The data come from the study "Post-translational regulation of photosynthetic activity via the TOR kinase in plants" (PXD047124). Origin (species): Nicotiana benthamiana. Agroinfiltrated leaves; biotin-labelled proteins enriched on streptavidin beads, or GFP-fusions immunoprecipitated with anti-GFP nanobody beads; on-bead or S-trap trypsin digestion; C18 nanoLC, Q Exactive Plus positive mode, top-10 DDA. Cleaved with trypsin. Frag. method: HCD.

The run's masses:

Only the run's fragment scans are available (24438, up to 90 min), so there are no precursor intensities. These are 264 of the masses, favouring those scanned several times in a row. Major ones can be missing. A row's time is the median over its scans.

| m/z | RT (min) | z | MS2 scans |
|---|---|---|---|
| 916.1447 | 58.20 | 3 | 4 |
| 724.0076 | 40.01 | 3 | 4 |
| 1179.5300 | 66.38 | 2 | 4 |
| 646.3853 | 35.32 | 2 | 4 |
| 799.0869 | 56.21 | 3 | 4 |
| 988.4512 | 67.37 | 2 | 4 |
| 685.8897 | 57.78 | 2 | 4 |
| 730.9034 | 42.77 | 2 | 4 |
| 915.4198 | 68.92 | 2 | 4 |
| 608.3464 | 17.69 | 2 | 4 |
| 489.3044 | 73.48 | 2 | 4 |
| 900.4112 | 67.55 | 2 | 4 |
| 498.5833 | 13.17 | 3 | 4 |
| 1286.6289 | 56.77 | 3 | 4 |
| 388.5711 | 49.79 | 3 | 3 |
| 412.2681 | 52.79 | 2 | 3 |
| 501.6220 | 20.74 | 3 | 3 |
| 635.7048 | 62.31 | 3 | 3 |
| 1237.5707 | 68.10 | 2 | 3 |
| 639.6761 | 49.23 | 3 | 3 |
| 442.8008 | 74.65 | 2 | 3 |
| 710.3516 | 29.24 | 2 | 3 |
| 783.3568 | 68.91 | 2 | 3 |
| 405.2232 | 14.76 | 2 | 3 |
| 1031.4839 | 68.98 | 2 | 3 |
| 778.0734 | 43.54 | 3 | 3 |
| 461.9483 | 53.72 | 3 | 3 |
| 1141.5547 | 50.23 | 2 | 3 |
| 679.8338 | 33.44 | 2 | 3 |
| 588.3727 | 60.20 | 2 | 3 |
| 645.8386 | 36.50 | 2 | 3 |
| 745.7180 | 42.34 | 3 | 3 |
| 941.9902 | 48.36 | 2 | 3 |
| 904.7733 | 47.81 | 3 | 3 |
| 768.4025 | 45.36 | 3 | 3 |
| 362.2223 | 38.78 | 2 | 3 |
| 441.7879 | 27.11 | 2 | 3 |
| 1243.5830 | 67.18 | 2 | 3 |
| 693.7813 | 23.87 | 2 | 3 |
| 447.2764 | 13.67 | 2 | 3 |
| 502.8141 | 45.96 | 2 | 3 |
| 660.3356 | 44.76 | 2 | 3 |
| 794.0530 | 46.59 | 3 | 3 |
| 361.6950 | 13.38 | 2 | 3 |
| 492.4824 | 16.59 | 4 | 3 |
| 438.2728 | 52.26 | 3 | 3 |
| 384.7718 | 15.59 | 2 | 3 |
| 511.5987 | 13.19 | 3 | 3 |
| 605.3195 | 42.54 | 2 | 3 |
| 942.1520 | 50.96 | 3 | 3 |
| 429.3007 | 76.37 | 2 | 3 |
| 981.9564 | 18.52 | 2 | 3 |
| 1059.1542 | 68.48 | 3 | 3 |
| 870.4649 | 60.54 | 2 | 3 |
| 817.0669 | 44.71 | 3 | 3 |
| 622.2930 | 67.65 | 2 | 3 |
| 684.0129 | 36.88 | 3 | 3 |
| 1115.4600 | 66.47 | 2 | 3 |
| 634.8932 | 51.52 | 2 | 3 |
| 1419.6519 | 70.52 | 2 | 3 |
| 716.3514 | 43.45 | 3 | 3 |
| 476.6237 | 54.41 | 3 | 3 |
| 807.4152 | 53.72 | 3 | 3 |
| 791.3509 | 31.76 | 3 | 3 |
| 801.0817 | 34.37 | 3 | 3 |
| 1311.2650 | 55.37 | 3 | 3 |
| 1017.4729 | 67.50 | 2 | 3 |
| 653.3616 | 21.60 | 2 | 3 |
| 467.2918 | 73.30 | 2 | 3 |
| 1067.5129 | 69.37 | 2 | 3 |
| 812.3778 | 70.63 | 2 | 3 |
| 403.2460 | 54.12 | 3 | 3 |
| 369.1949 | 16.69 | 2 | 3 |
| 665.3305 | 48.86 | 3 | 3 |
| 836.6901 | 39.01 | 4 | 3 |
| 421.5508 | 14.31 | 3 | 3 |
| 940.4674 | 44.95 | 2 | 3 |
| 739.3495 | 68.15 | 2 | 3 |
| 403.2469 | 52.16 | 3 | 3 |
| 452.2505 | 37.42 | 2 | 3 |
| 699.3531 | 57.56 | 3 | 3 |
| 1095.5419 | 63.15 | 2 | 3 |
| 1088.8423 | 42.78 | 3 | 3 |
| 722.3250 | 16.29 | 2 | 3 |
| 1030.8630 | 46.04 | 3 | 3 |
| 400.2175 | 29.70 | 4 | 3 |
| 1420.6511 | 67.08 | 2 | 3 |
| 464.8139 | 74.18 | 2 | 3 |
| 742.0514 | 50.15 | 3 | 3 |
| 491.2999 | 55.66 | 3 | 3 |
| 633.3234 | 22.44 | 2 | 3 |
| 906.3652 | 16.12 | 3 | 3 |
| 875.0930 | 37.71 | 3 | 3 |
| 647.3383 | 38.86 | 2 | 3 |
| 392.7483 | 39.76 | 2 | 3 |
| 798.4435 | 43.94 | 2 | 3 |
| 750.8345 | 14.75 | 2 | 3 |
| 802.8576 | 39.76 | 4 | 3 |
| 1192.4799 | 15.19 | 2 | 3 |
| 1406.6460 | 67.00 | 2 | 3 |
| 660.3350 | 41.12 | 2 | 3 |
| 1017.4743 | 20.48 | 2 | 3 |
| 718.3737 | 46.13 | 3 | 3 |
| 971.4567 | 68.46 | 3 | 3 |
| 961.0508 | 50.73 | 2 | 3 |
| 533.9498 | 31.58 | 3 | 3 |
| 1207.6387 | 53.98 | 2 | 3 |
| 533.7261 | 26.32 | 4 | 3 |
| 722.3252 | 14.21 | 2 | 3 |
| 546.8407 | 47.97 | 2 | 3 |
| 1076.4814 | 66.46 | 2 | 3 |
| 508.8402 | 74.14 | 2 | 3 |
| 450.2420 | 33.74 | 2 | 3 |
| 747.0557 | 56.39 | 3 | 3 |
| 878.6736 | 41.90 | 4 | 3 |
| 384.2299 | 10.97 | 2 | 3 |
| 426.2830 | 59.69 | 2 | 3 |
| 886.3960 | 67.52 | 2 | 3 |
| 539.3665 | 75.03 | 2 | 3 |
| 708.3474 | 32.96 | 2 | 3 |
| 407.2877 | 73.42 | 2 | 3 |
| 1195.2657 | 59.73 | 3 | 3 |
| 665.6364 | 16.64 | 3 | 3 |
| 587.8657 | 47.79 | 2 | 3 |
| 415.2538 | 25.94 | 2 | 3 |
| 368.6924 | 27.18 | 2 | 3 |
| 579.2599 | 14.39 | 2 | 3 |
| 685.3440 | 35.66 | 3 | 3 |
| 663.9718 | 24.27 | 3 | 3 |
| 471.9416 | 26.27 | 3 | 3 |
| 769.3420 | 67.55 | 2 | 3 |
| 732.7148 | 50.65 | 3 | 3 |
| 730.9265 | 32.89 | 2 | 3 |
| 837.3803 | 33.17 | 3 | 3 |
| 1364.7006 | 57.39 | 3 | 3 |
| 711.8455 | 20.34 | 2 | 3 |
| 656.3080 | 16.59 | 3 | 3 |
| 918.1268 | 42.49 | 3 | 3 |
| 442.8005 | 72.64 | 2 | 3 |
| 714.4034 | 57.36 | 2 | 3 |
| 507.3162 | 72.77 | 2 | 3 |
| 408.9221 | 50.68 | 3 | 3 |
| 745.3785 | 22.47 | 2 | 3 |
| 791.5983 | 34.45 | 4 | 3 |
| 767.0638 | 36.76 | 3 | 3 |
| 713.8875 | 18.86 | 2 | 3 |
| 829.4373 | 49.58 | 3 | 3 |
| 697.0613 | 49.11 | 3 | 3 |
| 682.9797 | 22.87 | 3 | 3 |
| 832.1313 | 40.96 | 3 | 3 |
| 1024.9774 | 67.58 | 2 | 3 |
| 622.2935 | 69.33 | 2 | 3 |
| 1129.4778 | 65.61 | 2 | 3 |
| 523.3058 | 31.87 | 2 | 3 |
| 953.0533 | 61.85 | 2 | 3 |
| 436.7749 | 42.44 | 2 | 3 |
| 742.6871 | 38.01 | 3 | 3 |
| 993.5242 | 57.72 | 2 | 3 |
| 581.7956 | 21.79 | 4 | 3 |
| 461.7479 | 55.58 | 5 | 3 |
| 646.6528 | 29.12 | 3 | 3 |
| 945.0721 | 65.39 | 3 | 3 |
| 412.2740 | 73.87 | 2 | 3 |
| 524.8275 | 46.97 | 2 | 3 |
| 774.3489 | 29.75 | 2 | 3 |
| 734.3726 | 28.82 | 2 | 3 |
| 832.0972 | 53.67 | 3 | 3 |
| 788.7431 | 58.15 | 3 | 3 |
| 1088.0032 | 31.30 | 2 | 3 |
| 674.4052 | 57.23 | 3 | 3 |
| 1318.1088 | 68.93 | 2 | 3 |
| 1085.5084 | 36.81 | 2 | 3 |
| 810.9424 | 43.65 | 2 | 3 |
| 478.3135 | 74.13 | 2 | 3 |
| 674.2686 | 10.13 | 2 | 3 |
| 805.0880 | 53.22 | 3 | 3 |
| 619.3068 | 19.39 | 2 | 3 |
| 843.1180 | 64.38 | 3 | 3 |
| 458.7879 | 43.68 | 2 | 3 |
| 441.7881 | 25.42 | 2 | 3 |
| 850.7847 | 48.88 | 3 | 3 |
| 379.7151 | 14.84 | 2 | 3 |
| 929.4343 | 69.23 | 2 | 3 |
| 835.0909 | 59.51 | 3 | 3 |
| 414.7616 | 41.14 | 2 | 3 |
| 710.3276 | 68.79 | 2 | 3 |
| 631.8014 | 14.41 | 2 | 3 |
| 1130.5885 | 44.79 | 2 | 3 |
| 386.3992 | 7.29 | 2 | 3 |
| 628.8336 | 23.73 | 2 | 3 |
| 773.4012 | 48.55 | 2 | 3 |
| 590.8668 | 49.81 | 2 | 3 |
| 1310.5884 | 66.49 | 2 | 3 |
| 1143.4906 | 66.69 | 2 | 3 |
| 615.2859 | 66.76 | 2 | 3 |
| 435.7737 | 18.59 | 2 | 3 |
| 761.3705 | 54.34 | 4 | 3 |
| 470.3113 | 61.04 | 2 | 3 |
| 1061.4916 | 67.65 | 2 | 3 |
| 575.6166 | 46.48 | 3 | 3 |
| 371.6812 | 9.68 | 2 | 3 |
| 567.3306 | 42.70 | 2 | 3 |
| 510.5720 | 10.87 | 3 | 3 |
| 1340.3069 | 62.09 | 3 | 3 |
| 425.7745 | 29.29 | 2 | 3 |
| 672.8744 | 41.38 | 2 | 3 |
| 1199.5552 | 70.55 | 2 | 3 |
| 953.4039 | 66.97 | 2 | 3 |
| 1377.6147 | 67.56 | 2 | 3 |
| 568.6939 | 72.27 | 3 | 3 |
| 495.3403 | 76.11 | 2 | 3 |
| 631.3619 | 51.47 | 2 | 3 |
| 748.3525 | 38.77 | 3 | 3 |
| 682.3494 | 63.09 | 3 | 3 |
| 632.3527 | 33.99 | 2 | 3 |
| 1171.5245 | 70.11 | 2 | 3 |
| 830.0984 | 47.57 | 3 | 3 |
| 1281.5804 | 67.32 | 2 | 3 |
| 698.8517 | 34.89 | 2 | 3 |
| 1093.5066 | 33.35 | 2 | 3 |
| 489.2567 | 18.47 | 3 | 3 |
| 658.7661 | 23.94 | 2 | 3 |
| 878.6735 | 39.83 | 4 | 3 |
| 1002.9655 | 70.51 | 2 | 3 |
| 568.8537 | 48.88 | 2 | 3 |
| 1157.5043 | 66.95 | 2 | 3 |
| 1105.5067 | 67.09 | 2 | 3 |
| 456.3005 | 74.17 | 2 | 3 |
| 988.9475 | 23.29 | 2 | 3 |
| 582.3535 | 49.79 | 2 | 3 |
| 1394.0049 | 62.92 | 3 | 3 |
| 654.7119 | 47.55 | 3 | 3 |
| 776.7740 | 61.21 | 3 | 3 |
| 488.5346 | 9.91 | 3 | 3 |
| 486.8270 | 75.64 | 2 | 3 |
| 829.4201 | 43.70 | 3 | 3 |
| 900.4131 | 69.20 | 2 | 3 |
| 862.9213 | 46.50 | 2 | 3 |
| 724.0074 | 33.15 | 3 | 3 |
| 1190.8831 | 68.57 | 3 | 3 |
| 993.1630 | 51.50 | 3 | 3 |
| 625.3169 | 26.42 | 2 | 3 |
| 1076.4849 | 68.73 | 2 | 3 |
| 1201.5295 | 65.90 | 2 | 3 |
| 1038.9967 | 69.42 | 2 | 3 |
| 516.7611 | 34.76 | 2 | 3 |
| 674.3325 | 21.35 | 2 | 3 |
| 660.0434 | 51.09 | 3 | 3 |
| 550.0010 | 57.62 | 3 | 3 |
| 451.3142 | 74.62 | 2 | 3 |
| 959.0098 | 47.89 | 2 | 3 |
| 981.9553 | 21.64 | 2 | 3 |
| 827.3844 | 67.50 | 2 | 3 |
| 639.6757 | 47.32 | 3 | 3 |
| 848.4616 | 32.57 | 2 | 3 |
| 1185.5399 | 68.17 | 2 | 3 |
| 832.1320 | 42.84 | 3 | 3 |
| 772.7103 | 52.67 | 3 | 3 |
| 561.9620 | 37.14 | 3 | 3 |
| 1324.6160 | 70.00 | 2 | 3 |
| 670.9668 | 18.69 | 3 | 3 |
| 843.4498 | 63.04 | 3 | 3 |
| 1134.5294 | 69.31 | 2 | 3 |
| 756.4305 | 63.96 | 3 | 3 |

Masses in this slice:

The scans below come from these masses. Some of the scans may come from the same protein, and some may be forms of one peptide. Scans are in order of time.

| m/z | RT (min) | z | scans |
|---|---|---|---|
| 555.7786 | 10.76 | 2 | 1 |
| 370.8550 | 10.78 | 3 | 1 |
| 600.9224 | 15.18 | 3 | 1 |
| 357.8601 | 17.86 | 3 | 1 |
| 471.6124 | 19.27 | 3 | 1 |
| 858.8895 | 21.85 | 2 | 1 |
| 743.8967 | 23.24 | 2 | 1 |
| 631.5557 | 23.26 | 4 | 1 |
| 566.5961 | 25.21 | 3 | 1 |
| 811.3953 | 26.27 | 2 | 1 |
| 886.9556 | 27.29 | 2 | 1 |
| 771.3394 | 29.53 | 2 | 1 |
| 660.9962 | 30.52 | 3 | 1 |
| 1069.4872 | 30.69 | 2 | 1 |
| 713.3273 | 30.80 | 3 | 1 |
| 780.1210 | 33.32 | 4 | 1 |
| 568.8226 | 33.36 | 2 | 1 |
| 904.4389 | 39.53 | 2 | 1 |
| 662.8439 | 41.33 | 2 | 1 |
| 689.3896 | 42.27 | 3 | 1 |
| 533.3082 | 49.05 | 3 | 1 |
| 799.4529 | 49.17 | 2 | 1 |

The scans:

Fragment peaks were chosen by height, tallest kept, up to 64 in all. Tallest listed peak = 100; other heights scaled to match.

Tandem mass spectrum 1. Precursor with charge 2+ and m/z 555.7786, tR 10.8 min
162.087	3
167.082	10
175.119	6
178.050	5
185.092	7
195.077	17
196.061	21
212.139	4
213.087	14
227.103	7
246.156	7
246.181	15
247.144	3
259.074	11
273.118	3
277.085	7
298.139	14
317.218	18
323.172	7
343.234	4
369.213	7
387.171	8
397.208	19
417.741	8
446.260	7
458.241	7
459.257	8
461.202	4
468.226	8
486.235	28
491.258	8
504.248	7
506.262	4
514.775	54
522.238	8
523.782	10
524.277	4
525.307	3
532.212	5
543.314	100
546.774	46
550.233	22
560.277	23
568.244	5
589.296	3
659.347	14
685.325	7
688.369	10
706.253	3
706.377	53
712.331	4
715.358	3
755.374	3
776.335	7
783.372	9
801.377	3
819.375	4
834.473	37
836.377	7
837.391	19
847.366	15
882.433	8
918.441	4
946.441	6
Assignment: EM(ox)KYPEAVK - 0.99
Identified fragments:
543.31 → y5
706.38 → y6
546.77 → prec-18^2+
834.47 → y7
550.23 → b4-18
397.21 → PEAV internal
317.22 → y3
246.18 → y2
847.37 → b7-18
298.14 → PEA internal
213.09 → b2-64
259.07 → b2-18
688.37 → y6-18
523.78 → prec-64^2+
459.26 → y8-64^2+
417.74 → y7^2+
491.26 → y8^2+
387.17 → b3-18
227.10 → PE internal
277.09 → b2
776.34 → b6-18
504.25 → b4-64
446.26 → y4
946.44 → b8-18
568.24 → b4
461.20 → YPEA internal
801.38 → b7-64
525.31 → y5-18

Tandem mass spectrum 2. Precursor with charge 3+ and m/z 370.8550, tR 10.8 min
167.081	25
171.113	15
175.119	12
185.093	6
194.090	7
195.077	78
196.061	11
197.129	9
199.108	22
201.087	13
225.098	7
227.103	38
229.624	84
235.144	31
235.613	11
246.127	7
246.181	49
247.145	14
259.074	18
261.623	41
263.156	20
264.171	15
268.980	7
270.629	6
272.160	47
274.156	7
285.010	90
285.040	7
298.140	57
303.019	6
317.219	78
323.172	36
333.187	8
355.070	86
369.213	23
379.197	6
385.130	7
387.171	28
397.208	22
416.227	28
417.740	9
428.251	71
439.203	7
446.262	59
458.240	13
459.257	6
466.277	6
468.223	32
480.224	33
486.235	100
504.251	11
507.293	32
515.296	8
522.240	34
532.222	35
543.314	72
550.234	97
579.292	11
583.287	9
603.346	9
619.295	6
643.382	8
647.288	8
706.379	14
The same neutral mass as scan 1, at another charge and at about the same time. Recurring here: that scan's y2, y3, y4, y5, y6 and y7^2+.
Assignment: EM(ox)KYPEAVK - 0.99
Identified fragments:
550.23 → b4-18
317.22 → y3
543.31 → y5
428.25 → y4-18
446.26 → y4
298.14 → PEA internal
246.18 → y2
272.16 → y5^2+
387.17 → b3-18
397.21 → PEAV internal
263.16 → y5-18^2+
259.07 → b2-18
706.38 → y6
417.74 → y7^2+
647.29 → b5-18
194.09 → b3-18^2+
439.20 → M(ox)KY internal

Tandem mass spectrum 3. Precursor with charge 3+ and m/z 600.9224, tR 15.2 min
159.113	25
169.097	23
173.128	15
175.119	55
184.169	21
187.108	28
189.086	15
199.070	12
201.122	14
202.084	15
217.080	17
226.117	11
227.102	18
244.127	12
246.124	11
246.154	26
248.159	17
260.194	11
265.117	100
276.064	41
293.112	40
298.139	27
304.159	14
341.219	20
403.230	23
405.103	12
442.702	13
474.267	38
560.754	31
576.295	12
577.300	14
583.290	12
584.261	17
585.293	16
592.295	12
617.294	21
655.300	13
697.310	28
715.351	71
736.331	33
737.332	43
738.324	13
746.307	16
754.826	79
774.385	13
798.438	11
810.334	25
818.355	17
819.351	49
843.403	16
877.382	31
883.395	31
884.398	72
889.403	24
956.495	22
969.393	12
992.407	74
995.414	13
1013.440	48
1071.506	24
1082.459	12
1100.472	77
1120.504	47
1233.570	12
Assignment: YEDC(cam)IKDC(cam)DQAVER - 0.99
Identified fragments:
265.12 → a2
754.83 → y12^2+
992.41 → y8
175.12 → y1
819.35 → y13^2+
1120.50 → y9
276.06 → DC(cam) internal
293.11 → b2
474.27 → y4
877.38 → y7
560.75 → y9^2+
697.31 → y11^2+
810.33 → y13-18^2+
403.23 → y3
617.29 → y10^2+
585.29 → y5-17
746.31 → y12-17^2+
304.16 → y2
244.13 → KD internal

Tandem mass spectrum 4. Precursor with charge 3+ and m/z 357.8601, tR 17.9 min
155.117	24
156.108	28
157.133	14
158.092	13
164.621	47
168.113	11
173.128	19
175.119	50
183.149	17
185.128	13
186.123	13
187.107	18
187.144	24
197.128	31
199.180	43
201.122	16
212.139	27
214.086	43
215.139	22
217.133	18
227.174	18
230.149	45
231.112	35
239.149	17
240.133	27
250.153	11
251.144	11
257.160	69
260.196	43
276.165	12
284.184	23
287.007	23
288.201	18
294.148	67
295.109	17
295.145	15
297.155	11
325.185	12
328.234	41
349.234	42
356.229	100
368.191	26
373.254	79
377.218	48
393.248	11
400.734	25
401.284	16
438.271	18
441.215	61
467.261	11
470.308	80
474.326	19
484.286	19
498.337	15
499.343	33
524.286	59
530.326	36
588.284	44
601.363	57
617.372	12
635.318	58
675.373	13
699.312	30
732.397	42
Assignment: KGAVQFFM(ox)K - 0.99
Identified fragments:
356.23 → b4
257.16 → b3
294.15 → y2
441.22 → y3
524.29 → y4-64
377.22 → y3-64
230.15 → y2-64
588.28 → y4
328.23 → a4
699.31 → y5-17
240.13 → b3-17
484.29 → b5
239.15 → b3-18
186.12 → b2
467.26 → b5-17
168.11 → b2-18

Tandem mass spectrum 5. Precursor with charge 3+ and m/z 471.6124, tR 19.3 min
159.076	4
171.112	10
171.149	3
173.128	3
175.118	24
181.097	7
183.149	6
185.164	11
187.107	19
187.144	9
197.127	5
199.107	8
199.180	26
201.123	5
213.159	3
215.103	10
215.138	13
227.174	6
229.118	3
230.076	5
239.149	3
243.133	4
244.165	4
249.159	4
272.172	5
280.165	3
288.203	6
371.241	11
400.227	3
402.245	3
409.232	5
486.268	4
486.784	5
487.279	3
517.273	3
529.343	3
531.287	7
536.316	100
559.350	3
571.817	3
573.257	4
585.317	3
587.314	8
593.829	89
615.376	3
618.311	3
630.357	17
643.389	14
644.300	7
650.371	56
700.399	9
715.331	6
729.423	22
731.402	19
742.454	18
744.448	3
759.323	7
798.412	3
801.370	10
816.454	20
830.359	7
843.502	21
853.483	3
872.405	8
Assignment: ILDVRPTTQTIR - 0.99
Identified fragments:
536.32 → y9^2+
593.83 → y10^2+
650.37 → y11^2+
199.18 → a2
175.12 → y1
816.45 → y7
187.11 → DV-28 internal
215.14 → TI internal
371.24 → y3-18
215.10 → DV internal
171.11 → PT-28 internal
187.14 → TI-28 internal
199.11 → PT internal
181.10 → PT-18 internal
227.17 → b2
288.20 → y2
486.78 → y8^2+
197.13 → TI-18 internal
201.12 → LD-28 internal
229.12 → LD internal
585.32 → y10-17^2+

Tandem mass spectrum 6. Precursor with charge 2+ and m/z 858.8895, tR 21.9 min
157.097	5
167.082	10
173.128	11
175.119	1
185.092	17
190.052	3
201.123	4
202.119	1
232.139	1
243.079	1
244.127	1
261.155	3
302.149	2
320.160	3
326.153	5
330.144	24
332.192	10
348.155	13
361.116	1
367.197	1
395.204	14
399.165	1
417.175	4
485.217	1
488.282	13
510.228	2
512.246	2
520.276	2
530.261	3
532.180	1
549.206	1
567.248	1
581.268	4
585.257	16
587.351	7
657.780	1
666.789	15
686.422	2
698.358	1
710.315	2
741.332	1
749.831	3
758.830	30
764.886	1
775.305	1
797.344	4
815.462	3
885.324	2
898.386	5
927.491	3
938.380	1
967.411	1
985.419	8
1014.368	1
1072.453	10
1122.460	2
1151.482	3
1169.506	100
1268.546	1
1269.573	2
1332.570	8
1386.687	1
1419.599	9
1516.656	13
Assignment: SIPSYPSSTSEADYGR - 0.99
Identified fragments:
1169.51 → y11
758.83 → y14^2+
330.14 → PSY-18 internal
185.09 → PS internal
585.26 → y11^2+
666.79 → y12^2+
395.20 → y3
348.16 → PSY internal
1516.66 → y14
173.13 → a2
167.08 → PS-18 internal
1072.45 → y10
1419.60 → y13
1332.57 → y12
985.42 → y9
898.39 → y8
157.10 → PS-28 internal
797.34 → y7
201.12 → b2
581.27 → y5
749.83 → y14-18^2+
530.26 → b5-18
710.32 → y6
510.23 → y4
657.78 → y12-18^2+
232.14 → y2
175.12 → y1
367.20 → b4-18
967.41 → y9-18

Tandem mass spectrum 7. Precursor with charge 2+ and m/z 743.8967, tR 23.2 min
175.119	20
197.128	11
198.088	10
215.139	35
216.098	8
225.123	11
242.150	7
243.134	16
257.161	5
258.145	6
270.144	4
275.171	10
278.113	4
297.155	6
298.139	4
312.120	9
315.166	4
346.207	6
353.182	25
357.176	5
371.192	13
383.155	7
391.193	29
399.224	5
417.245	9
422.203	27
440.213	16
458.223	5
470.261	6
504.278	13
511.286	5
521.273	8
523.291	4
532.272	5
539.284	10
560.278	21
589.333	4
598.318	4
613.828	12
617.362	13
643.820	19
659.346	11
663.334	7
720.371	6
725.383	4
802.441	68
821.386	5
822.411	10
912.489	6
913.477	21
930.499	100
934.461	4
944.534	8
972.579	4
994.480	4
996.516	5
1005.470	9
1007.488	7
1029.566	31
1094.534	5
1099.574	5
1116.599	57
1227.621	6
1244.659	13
Assignment: ELQSVQGQLISER - 0.99
Identified fragments:
930.50 → y8
802.44 → y7
1116.60 → y10
215.14 → a2
1029.57 → y9
391.19 → y3
353.18 → b3-18
913.48 → y8-17
175.12 → y1
440.21 → b4-18
243.13 → b2
1244.66 → y11
504.28 → y4
617.36 → y5
371.19 → b3
613.83 → y11-18^2+
225.12 → b2-18
198.09 → QS-18 internal
539.28 → b5-18
216.10 → QS internal
242.15 → LQ internal
1227.62 → y11-17
297.16 → QSV-18 internal
912.49 → y8-18
1099.57 → y10-17
458.22 → b4
315.17 → QSV internal

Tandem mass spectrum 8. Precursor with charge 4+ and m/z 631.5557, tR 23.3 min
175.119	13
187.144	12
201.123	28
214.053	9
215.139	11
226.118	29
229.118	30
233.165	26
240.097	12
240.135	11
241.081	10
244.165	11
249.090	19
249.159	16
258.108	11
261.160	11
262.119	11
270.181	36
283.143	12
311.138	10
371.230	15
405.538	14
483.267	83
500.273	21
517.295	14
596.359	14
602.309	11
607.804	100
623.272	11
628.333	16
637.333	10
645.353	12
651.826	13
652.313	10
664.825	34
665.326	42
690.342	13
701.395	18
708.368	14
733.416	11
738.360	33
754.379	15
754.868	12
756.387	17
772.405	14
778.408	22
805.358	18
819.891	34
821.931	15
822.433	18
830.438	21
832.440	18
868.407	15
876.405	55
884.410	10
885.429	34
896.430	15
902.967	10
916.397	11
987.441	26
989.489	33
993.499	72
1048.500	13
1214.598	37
Assignment: KELEQQEYFNPQIADEEREK - 0.99
Identified fragments:
607.80 → y10^2+
876.41 → y7
665.33 → y11^2+ 13C
1214.60 → y10
664.83 → y11^2+
885.43 → b7
819.89 → y13^2+
989.49 → y8
738.36 → y12^2+
500.27 → b4
805.36 → y6
756.39 → b6
628.33 → b5
868.41 → b7-17
371.23 → b3
405.54 → y10^3+
1048.50 → b8
690.34 → y5
240.14 → b2-18
884.41 → y14^2+

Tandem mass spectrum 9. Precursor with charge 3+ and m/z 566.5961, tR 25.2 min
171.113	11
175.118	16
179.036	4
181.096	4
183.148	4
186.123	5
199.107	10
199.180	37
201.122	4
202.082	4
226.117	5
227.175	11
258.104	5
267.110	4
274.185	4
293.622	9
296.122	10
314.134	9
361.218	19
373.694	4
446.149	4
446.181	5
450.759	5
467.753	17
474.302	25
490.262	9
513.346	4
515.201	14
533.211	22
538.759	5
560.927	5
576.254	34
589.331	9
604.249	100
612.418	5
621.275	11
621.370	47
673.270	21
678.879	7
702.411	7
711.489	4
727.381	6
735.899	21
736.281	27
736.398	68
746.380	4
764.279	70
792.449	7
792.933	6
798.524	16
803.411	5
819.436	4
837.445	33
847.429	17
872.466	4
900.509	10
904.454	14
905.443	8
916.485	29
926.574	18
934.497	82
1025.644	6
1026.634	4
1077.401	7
Assignment: RC(cam)ESAC(cam)PTDFLSVR - 0.99
Identified fragments:
604.25 → b5
934.50 → y8
764.28 → b6
736.40 → y6
621.37 → y5
576.25 → a5
837.45 → y7
916.49 → y8-18
736.28 → a6
474.30 → y4
533.21 → b4
361.22 → y3
467.75 → y8^2+
175.12 → y1
515.20 → b4-18
171.11 → PT-28 internal
199.11 → PT internal
296.12 → PTD-18 internal
314.13 → PTD internal
293.62 → b5-18^2+
1077.40 → b9
258.10 → b4-18^2+
538.76 → y9-18^2+
446.18 → b3
274.19 → y2
181.10 → PT-18 internal
267.11 → b4^2+
201.12 → LS internal
819.44 → y7-18
Probable co-eluting peptide: IINSDEVQSVVRPIK/3 at m/z 566.32, with b2 227.18, y4 513.35, y5 612.42, y6 711.49, y8 926.57, y9 1025.64

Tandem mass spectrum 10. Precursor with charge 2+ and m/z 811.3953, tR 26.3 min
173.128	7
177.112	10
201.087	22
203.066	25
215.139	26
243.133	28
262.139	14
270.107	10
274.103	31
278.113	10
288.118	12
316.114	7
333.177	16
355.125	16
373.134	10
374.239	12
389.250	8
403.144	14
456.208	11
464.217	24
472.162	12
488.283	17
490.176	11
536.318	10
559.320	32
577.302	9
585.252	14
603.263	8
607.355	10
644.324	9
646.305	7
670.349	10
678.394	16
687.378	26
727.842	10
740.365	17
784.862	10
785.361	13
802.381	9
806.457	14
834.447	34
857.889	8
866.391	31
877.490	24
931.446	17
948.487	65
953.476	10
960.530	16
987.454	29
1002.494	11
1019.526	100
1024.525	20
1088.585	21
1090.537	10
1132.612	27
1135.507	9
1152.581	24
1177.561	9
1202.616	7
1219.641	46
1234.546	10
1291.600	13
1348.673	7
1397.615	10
Assignment: SDAESLANFQANNIK - 0.99
Identified fragments:
1019.53 → y9
948.49 → y8
1219.64 → y11
834.45 → y7
559.32 → y5
274.10 → b3
1132.61 → y10
687.38 → y6
203.07 → b2
201.09 → AE internal
488.28 → y4
403.14 → b4
585.25 → b6-18
288.12 → AES internal
472.16 → b5-18
374.24 → y3
490.18 → b5
1002.49 → y9-17
270.11 → AES-18 internal
670.35 → y6-17
802.38 → prec-18^2+
603.26 → b6
316.11 → DAE internal
1202.62 → y11-17
1348.67 → y12

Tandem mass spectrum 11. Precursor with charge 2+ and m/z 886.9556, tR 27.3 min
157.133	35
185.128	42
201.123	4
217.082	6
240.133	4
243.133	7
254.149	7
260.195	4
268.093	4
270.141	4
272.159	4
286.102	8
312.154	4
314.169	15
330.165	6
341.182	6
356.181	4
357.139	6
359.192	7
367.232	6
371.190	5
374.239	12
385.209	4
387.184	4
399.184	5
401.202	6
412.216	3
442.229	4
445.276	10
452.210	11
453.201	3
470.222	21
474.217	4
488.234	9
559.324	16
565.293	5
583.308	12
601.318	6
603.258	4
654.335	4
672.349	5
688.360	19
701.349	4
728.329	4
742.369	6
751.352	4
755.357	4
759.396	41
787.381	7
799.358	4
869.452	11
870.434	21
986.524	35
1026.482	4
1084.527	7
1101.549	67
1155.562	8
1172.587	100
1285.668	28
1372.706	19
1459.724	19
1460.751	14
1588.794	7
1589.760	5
Assignment: ALESSLADVQAENANLK - 0.99
Identified fragments:
1172.59 → y11
1101.55 → y10
185.13 → b2
759.40 → y7
157.13 → a2
986.52 → y9
1285.67 → y12
870.43 → y8-17
470.22 → b5-18
1372.71 → y13
1459.72 → y14
688.36 → y6
559.32 → y5
314.17 → b3
374.24 → y3
583.31 → b6-18
869.45 → y8-18
445.28 → y4
488.23 → b5
1155.56 → y11-17
359.19 → SSLA internal
787.38 → b8
254.15 → SLA-18 internal
1084.53 → y10-17
243.13 → LE internal
330.17 → LES internal
742.37 → y7-17
217.08 → ES internal
601.32 → b6
401.20 → b4
672.35 → b7
201.12 → SL internal
272.16 → SLA internal
260.20 → y2
387.18 → SLAD internal
312.15 → LES-18 internal

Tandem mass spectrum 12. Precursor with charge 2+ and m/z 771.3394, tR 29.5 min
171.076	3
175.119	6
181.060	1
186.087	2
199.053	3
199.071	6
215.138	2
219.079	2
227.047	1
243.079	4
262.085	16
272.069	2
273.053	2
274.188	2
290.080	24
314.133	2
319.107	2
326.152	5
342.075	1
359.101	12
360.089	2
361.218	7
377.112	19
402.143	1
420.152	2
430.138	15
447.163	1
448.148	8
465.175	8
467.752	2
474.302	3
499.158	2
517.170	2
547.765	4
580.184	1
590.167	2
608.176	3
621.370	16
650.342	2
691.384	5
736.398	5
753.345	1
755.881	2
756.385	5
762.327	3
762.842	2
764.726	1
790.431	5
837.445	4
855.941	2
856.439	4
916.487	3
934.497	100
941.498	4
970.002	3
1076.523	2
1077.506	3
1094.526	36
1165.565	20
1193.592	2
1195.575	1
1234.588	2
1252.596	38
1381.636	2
Relative to scan 9, this peptide measures about 156.10 Da lighter. Shared peaks include that scan's y2, y3, y4, y5, y6, y7, y8 and y8^2+. Shifted by that mass: that scan's b3 to 290.08 (b2 here), b4 to 377.11 (b3 here), b5 to 448.15 (b4 here), b6 to 608.18 (b5 here).
Assignment: C(cam)ESAC(cam)PTDFLSVR - 0.99
Identified fragments:
934.50 → y8
1252.60 → y11
1094.53 → y9
290.08 → b2
1165.57 → y10
377.11 → b3
262.09 → a2
621.37 → y5
430.14 → b4-18
359.10 → b3-18
448.15 → b4
361.22 → y3
175.12 → y1
736.40 → y6
837.45 → y7
547.77 → y9^2+
474.30 → y4
916.49 → y8-18
608.18 → b5
762.33 → prec-18^2+
1077.51 → y9-17
272.07 → b2-18
274.19 → y2
319.11 → SAC(cam) internal
590.17 → b5-18
1076.52 → y9-18
467.75 → y8^2+
420.15 → a4
1381.64 → y12
1234.59 → y11-18
314.13 → PTD internal
580.18 → a5

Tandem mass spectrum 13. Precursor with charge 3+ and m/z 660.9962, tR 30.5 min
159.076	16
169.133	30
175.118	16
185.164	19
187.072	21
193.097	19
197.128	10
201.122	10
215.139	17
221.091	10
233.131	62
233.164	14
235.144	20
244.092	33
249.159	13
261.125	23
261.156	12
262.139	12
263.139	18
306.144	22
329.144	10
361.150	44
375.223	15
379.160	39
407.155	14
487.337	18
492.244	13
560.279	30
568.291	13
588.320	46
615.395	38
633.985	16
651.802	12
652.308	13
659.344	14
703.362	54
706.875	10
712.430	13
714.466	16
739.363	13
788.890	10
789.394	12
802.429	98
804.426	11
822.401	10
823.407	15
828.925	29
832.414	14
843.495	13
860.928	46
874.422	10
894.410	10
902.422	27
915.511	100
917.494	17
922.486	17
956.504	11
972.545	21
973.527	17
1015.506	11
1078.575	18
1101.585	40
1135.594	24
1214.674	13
Assignment: M(ox)LGSM(ox)QSIEEEVQALRK - 0.99
Identified fragments:
233.13 → a2
860.93 → y15^2+
1101.59 → y9
615.40 → y5
828.93 → y15-64^2+
261.13 → b2
972.55 → y8
487.34 → y4
714.47 → y6
823.41 → y14-18^2+
832.41 → y14^2+
1214.67 → y10
843.50 → y7
789.39 → y13^2+ 13C
197.13 → b2-64
788.89 → y13^2+
706.88 → y12-17^2+

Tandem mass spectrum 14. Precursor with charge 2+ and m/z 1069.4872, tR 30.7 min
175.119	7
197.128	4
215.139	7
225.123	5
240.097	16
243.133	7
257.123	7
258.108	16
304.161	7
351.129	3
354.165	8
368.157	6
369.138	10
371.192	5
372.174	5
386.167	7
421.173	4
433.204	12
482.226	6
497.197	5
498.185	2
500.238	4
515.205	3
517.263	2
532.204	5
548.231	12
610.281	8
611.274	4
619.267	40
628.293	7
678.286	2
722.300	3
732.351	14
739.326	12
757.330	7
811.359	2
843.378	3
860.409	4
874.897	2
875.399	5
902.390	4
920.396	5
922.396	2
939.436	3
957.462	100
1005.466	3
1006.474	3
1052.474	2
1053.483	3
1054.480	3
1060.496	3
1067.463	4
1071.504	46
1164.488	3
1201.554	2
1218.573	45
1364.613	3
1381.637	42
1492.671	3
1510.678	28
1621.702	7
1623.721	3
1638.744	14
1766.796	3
Assignment: ELEQQEYFNPQIADEER - 0.99
Identified fragments:
957.46 → y8
1071.50 → y9
1218.57 → y10
1381.64 → y11
619.27 → y5
1510.68 → y12
258.11 → EQ internal
240.10 → EQ-18 internal
732.35 → y6
1638.74 → y13
433.20 → y3
548.23 → y4
739.33 → b6-18
354.17 → b3-18
610.28 → b5-18
257.12 → QQ internal
243.13 → b2
215.14 → a2
386.17 → EQQ internal
757.33 → b6
304.16 → y2
1621.70 → y13-17
628.29 → b5
175.12 → y1
368.16 → EQQ-18 internal
482.23 → b4-18
920.40 → b7
371.19 → LEQ internal
225.12 → b2-18
372.17 → b3
902.39 → b7-18
500.24 → b4
421.17 → QEY internal
860.41 → y7
1067.46 → b8
1492.67 → y12-18
1164.49 → b9-17
1766.80 → y14
1364.61 → y11-17
515.21 → EQQE internal
843.38 → y7-17
1054.48 → y9-17
1201.55 → y10-17
811.36 → y13-17^2+
874.90 → y14-18^2+

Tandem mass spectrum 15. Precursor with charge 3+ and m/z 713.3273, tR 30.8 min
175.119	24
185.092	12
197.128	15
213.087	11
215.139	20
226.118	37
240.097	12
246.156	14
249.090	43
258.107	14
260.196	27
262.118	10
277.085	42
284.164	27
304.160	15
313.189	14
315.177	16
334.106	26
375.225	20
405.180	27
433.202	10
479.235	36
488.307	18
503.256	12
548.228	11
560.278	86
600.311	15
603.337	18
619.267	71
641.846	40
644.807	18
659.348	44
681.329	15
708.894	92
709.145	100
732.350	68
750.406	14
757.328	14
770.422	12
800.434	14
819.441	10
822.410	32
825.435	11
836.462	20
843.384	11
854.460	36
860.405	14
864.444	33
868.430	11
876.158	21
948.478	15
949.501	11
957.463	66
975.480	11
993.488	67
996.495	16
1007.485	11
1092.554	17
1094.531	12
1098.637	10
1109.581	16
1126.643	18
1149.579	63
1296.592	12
The same neutral mass as scan 14, in a different charge state and at about the same time. Shared peaks include scan 14's y1, y2, y3, y4, y5, y6, y7 and y8.
Assignment: ELEQQEYFNPQIADEER - 0.99
Identified fragments:
619.27 → y5
732.35 → y6
957.46 → y8
479.24 → y8^2+
175.12 → y1
215.14 → a2
304.16 → y2
860.41 → y7
757.33 → b6
843.38 → y7-17
548.23 → y4
433.20 → y3

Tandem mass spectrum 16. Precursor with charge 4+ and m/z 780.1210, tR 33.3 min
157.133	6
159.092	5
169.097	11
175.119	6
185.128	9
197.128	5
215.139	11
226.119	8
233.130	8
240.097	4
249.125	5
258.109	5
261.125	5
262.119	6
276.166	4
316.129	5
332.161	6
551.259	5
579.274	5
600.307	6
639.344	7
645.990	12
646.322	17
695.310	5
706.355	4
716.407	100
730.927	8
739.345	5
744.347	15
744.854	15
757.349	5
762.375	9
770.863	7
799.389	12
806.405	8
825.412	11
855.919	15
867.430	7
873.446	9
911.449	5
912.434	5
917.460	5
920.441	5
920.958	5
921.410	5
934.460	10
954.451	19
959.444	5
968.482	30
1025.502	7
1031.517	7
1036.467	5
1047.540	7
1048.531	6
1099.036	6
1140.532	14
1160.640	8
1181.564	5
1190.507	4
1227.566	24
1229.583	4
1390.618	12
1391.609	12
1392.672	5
Assignment: ELEQQEYFNPQIADEEREKGNQFFK via the M+1 peak - 0.90
Identified fragments:
968.48 → y16^2+
646.32 → y16^3+ 13C
855.92 → y14^2+
799.39 → y13^2+
645.99 → y16^3+
215.14 → a2
1025.50 → y17^2+
1099.04 → y18^2+
911.45 → y15-17^2+
757.35 → b6
706.36 → y11^2+

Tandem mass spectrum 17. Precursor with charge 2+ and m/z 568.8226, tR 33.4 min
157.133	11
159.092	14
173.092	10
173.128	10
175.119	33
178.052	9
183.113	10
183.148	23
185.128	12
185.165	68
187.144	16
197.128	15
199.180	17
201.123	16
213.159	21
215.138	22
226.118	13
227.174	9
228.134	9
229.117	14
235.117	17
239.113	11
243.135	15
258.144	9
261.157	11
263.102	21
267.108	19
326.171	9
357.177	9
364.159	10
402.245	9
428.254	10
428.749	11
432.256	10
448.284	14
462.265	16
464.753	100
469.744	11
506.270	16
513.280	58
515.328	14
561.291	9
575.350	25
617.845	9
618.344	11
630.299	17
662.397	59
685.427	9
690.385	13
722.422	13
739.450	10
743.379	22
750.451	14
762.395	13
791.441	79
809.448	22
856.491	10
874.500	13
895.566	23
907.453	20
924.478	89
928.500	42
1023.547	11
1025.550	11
Assignment: LVDSFISSLR - 0.90
Identified fragments:
924.48 → y8
791.44 → y7-18
185.17 → a2
175.12 → y1
575.35 → y5
809.45 → y7
213.16 → b2
907.45 → y8-17
462.27 → y4
762.40 → b7
722.42 → y6
1023.55 → y9

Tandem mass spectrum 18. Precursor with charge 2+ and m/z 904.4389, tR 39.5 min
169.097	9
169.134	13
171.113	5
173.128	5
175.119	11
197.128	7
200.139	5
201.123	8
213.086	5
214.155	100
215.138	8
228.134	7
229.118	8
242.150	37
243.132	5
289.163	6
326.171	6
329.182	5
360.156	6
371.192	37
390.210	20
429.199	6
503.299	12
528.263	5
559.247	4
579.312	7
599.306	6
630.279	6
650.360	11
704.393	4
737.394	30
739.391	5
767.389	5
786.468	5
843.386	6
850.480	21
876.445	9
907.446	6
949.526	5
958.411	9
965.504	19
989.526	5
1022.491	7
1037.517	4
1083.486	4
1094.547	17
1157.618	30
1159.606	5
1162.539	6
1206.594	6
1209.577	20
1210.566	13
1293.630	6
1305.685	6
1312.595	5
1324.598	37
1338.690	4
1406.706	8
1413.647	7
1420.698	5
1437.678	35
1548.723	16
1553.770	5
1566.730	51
Assignment: (cam)-AIELDDEDISFITNR - 0.70
Identified fragments:
214.16 → a2
1566.73 → y13
371.19 → b3
242.15 → b2
1324.60 → y11
1437.68 → y12
737.39 → y6
850.48 → y7
1209.58 → y10
390.21 → y3
965.50 → y8
1094.55 → y9
1548.72 → y13-18
503.30 → y4
650.36 → y5
175.12 → y1
958.41 → b8
201.12 → IS internal
229.12 → LD internal
215.14 → IT internal
197.13 → IT-18 internal
599.31 → b5
289.16 → y2
243.13 → IE internal
329.18 → ITN internal
173.13 → IS-28 internal

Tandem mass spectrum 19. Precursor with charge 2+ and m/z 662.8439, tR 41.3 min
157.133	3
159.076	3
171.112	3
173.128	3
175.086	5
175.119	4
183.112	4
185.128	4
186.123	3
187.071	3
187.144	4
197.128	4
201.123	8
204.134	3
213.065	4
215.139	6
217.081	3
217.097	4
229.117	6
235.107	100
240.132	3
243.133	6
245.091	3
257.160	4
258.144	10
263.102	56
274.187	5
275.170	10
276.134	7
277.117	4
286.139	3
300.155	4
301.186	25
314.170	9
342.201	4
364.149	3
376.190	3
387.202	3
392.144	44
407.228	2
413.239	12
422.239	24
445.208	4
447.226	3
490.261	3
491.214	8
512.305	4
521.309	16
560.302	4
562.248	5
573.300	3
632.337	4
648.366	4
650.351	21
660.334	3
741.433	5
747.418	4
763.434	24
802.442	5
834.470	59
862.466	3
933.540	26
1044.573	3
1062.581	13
Assignment: DFEVAIEVFQK - 0.99
Identified fragments:
235.11 → a2
834.47 → y7
263.10 → b2
392.14 → b3
933.54 → y8
422.24 → y3
763.43 → y6
650.35 → y5
521.31 → y4
1062.58 → y9
413.24 → EVAI internal
275.17 → y2
258.14 → y2-17
314.17 → AIE internal
201.12 → EV-28 internal
491.21 → b4
276.13 → FQ internal
215.14 → IE-28 internal
229.12 → EV internal
243.13 → IE internal
562.25 → b5
257.16 → y2-18
277.12 → FE internal
342.20 → IEV internal
185.13 → AI internal
632.34 → y5-18
300.16 → EVA internal
171.11 → VA internal
1044.57 → y9-18
157.13 → AI-28 internal
245.09 → b2-18
364.15 → a3
447.23 → FEVA internal

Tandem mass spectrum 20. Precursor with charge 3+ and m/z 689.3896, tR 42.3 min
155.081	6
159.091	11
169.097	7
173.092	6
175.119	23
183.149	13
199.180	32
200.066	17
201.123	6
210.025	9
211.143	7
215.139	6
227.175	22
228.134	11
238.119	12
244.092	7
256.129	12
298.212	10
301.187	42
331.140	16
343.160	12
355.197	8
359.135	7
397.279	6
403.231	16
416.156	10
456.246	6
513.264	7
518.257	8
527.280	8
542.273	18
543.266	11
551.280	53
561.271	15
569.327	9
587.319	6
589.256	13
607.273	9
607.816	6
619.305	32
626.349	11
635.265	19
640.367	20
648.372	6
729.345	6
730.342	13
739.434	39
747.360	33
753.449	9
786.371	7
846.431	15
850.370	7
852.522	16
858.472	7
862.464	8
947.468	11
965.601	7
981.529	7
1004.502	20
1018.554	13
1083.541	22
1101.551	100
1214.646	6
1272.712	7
Assignment: LIAVDQVLLPGTVQTDIDR - 0.99
Identified fragments:
1101.55 → y10
551.28 → y10^2+
739.43 → b7
747.36 → y6
199.18 → a2
619.31 → y5
175.12 → y1
1083.54 → y10-18
227.18 → b2
1004.50 → y9
640.37 → b6
542.27 → y10-18^2+
852.52 → b8
403.23 → y3
846.43 → y7
183.15 → LP-28 internal
730.34 → y6-17
238.12 → PGT-18 internal
256.13 → PGT internal
343.16 → VDQ internal
228.13 → QV internal
947.47 → y8
298.21 → b3
355.20 → PGTV internal
518.26 → y4
211.14 → LP internal
244.09 → DQ internal
965.60 → b9
201.12 → TV internal
397.28 → b4
155.08 → PG internal
456.25 → DQVL internal
1214.65 → y11
607.82 → y11^2+
729.35 → y6-18

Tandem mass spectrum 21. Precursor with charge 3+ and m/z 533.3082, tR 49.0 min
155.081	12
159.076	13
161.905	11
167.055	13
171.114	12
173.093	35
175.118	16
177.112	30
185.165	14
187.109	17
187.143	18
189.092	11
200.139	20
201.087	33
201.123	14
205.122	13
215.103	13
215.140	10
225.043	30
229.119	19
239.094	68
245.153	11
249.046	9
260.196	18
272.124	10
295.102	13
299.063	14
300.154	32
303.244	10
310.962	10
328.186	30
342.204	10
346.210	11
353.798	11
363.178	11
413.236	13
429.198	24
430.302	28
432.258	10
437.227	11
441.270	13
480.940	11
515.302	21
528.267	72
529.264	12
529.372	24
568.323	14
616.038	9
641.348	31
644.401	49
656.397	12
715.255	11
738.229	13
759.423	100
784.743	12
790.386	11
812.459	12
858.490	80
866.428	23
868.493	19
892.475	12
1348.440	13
Assignment: AEVLDIVVDDVGLLK - 0.99
Identified fragments:
759.42 → y7
858.49 → y8
528.27 → b5
644.40 → y6
173.09 → a2
201.09 → b2
300.15 → b3
641.35 → b6
328.19 → VLD internal
430.30 → y4
429.20 → VVDD internal
529.37 → y5
229.12 → EV internal
187.14 → y3^2+
260.20 → y2
187.11 → VD-28 internal
201.12 → EV-28 internal
215.10 → VD internal
413.24 → b4
441.27 → VLDI internal
272.12 → DVG internal
342.20 → EVL internal

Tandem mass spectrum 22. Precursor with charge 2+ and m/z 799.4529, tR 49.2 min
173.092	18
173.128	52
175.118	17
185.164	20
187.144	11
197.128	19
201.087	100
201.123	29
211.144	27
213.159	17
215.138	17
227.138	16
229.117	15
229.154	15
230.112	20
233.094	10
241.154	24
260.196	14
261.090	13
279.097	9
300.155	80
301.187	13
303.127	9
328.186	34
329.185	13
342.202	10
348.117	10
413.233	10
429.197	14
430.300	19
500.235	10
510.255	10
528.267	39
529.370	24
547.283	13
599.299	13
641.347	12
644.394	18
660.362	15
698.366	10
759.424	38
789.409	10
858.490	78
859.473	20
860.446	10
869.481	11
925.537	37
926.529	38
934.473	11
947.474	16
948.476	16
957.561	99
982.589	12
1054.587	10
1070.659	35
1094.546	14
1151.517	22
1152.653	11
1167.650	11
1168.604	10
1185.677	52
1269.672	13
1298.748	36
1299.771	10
Same neutral mass as scan 21, in a different charge state and at about the same time. Recurring here: scan 21's b5, b6, y2, y4, y5, y6, y7 and y8.
Assignment: AEVLDIVVDDVGLLK - 0.99
Identified fragments:
201.09 → b2
957.56 → y9
300.16 → b3
858.49 → y8
1185.68 → y11
528.27 → b5
759.42 → y7
1298.75 → y12
1070.66 → y10
328.19 → VLD internal
201.12 → EV-28 internal
529.37 → y5
185.16 → VL-28 internal
430.30 → y4
644.39 → y6
173.09 → a2
213.16 → VL internal
229.12 → EV internal
429.20 → VVDD internal
260.20 → y2
641.35 → b6
1167.65 → y11-18
342.20 → EVL internal
413.23 → b4
510.26 → b5-18
1168.60 → b11

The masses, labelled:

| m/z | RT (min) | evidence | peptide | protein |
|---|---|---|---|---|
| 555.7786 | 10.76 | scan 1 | EM(ox)KYPEAVK | Hsp70-Hsp90 organizing protein 3-like (A0AC58TQY0) |
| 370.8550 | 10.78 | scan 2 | EM(ox)KYPEAVK | Hsp70-Hsp90 organizing protein 3-like (A0AC58TQY0) |
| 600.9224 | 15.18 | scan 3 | YEDC(cam)IKDC(cam)DQAVER | Hsp70-Hsp90 organizing protein 3-like (A0AC58TQY0) |
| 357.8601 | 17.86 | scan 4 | KGAVQFFM(ox)K | Hsp70-Hsp90 organizing protein 3-like (A0AC58TQY0) |
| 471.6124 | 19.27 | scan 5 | ILDVRPTTQTIR | non-specific serine/threonine protein kinase (A0A1S4CR41) |
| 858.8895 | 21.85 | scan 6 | SIPSYPSSTSEADYGR | non-specific serine/threonine protein kinase (A0A1S4CR41) |
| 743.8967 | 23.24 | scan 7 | ELQSVQGQLISER | Acyl-CoA-binding domain-containing protein 4 (A0A1U7XY60) |
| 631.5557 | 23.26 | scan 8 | KELEQQEYFNPQIADEEREK | Hsp70-Hsp90 organizing protein 3-like (A0AC58TQY0) |
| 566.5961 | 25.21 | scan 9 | RC(cam)ESAC(cam)PTDFLSVR | psaC |
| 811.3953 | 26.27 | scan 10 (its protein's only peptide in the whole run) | SDAESLANFQANNIK | Uncharacterized protein LOC104212899 (A0A1U7V6G7) (rests on one peptide) |
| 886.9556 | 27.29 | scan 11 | ALESSLADVQAENANLK | Acyl-CoA-binding domain-containing protein 4 (A0A1U7XY60) |
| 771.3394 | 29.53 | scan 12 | C(cam)ESAC(cam)PTDFLSVR | psaC |
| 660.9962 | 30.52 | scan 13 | M(ox)LGSM(ox)QSIEEEVQALRK | Acyl-CoA-binding domain-containing protein 4 (A0A1U7XY60) |
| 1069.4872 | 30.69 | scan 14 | ELEQQEYFNPQIADEER | Hsp70-Hsp90 organizing protein 3-like (A0AC58TQY0) |
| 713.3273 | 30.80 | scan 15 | ELEQQEYFNPQIADEER | Hsp70-Hsp90 organizing protein 3-like (A0AC58TQY0) |
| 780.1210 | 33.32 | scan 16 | ELEQQEYFNPQIADEEREKGNQFFK via the M+1 peak | Hsp70-Hsp90 organizing protein 3-like (A0AC58TQY0) |
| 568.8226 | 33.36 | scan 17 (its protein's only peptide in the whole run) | LVDSFISSLR | Anaphase-promoting complex subunit 2 (A0A1U7V3N8) (rests on one peptide) |
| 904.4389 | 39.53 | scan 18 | (cam)-AIELDDEDISFITNR (uncertain) | Hsp70-Hsp90 organizing protein 3-like (A0AC58TQY0), if the peptide is right |
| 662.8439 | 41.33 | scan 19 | DFEVAIEVFQK | Hsp70-Hsp90 organizing protein 3-like (A0AC58TQY0) |
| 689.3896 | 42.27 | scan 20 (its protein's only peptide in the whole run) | LIAVDQVLLPGTVQTDIDR | Uncharacterized protein LOC107772213 (A0A1S3Y4V8) (rests on one peptide) |
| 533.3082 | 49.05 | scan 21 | AEVLDIVVDDVGLLK | non-specific serine/threonine protein kinase (A0A1S4CR41) |
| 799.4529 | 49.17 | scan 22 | AEVLDIVVDDVGLLK | non-specific serine/threonine protein kinase (A0A1S4CR41) |

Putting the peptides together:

- Scans 1, 2, 3, 4, 8, 14, 15, 16 and 19: 7 peptides of Hsp70-Hsp90 organizing protein 3-like (LOC107764535, A0AC58TQY0, Nicotiana tabacum). These scans cover residues 298-311, 342-352, 374-408 and 461-469 of its 576 residues. Scan 18 may belong here too.
- Scans 5, 6, 21 and 22: 3 peptides of non-specific serine/threonine protein kinase (LOC107821802, A0A1S4CR41, Nicotiana tabacum). These scans cover residues 88-99, 345-360 and 667-681 of its 693 residues.
- Scans 7, 11 and 13: 3 peptides of Acyl-CoA-binding domain-containing protein 4 (LOC104242495, A0A1U7XY60, Nicotiana sylvestris). These scans cover residues 389-405, 421-433 and 449-465 of its 494 residues.
- Scans 9 and 12: 2 peptides of Photosystem I iron-sulfur center (psaC, Q3C1Q3, Nicotiana sylvestris). These scans cover residues 53-66 of its 81 residues.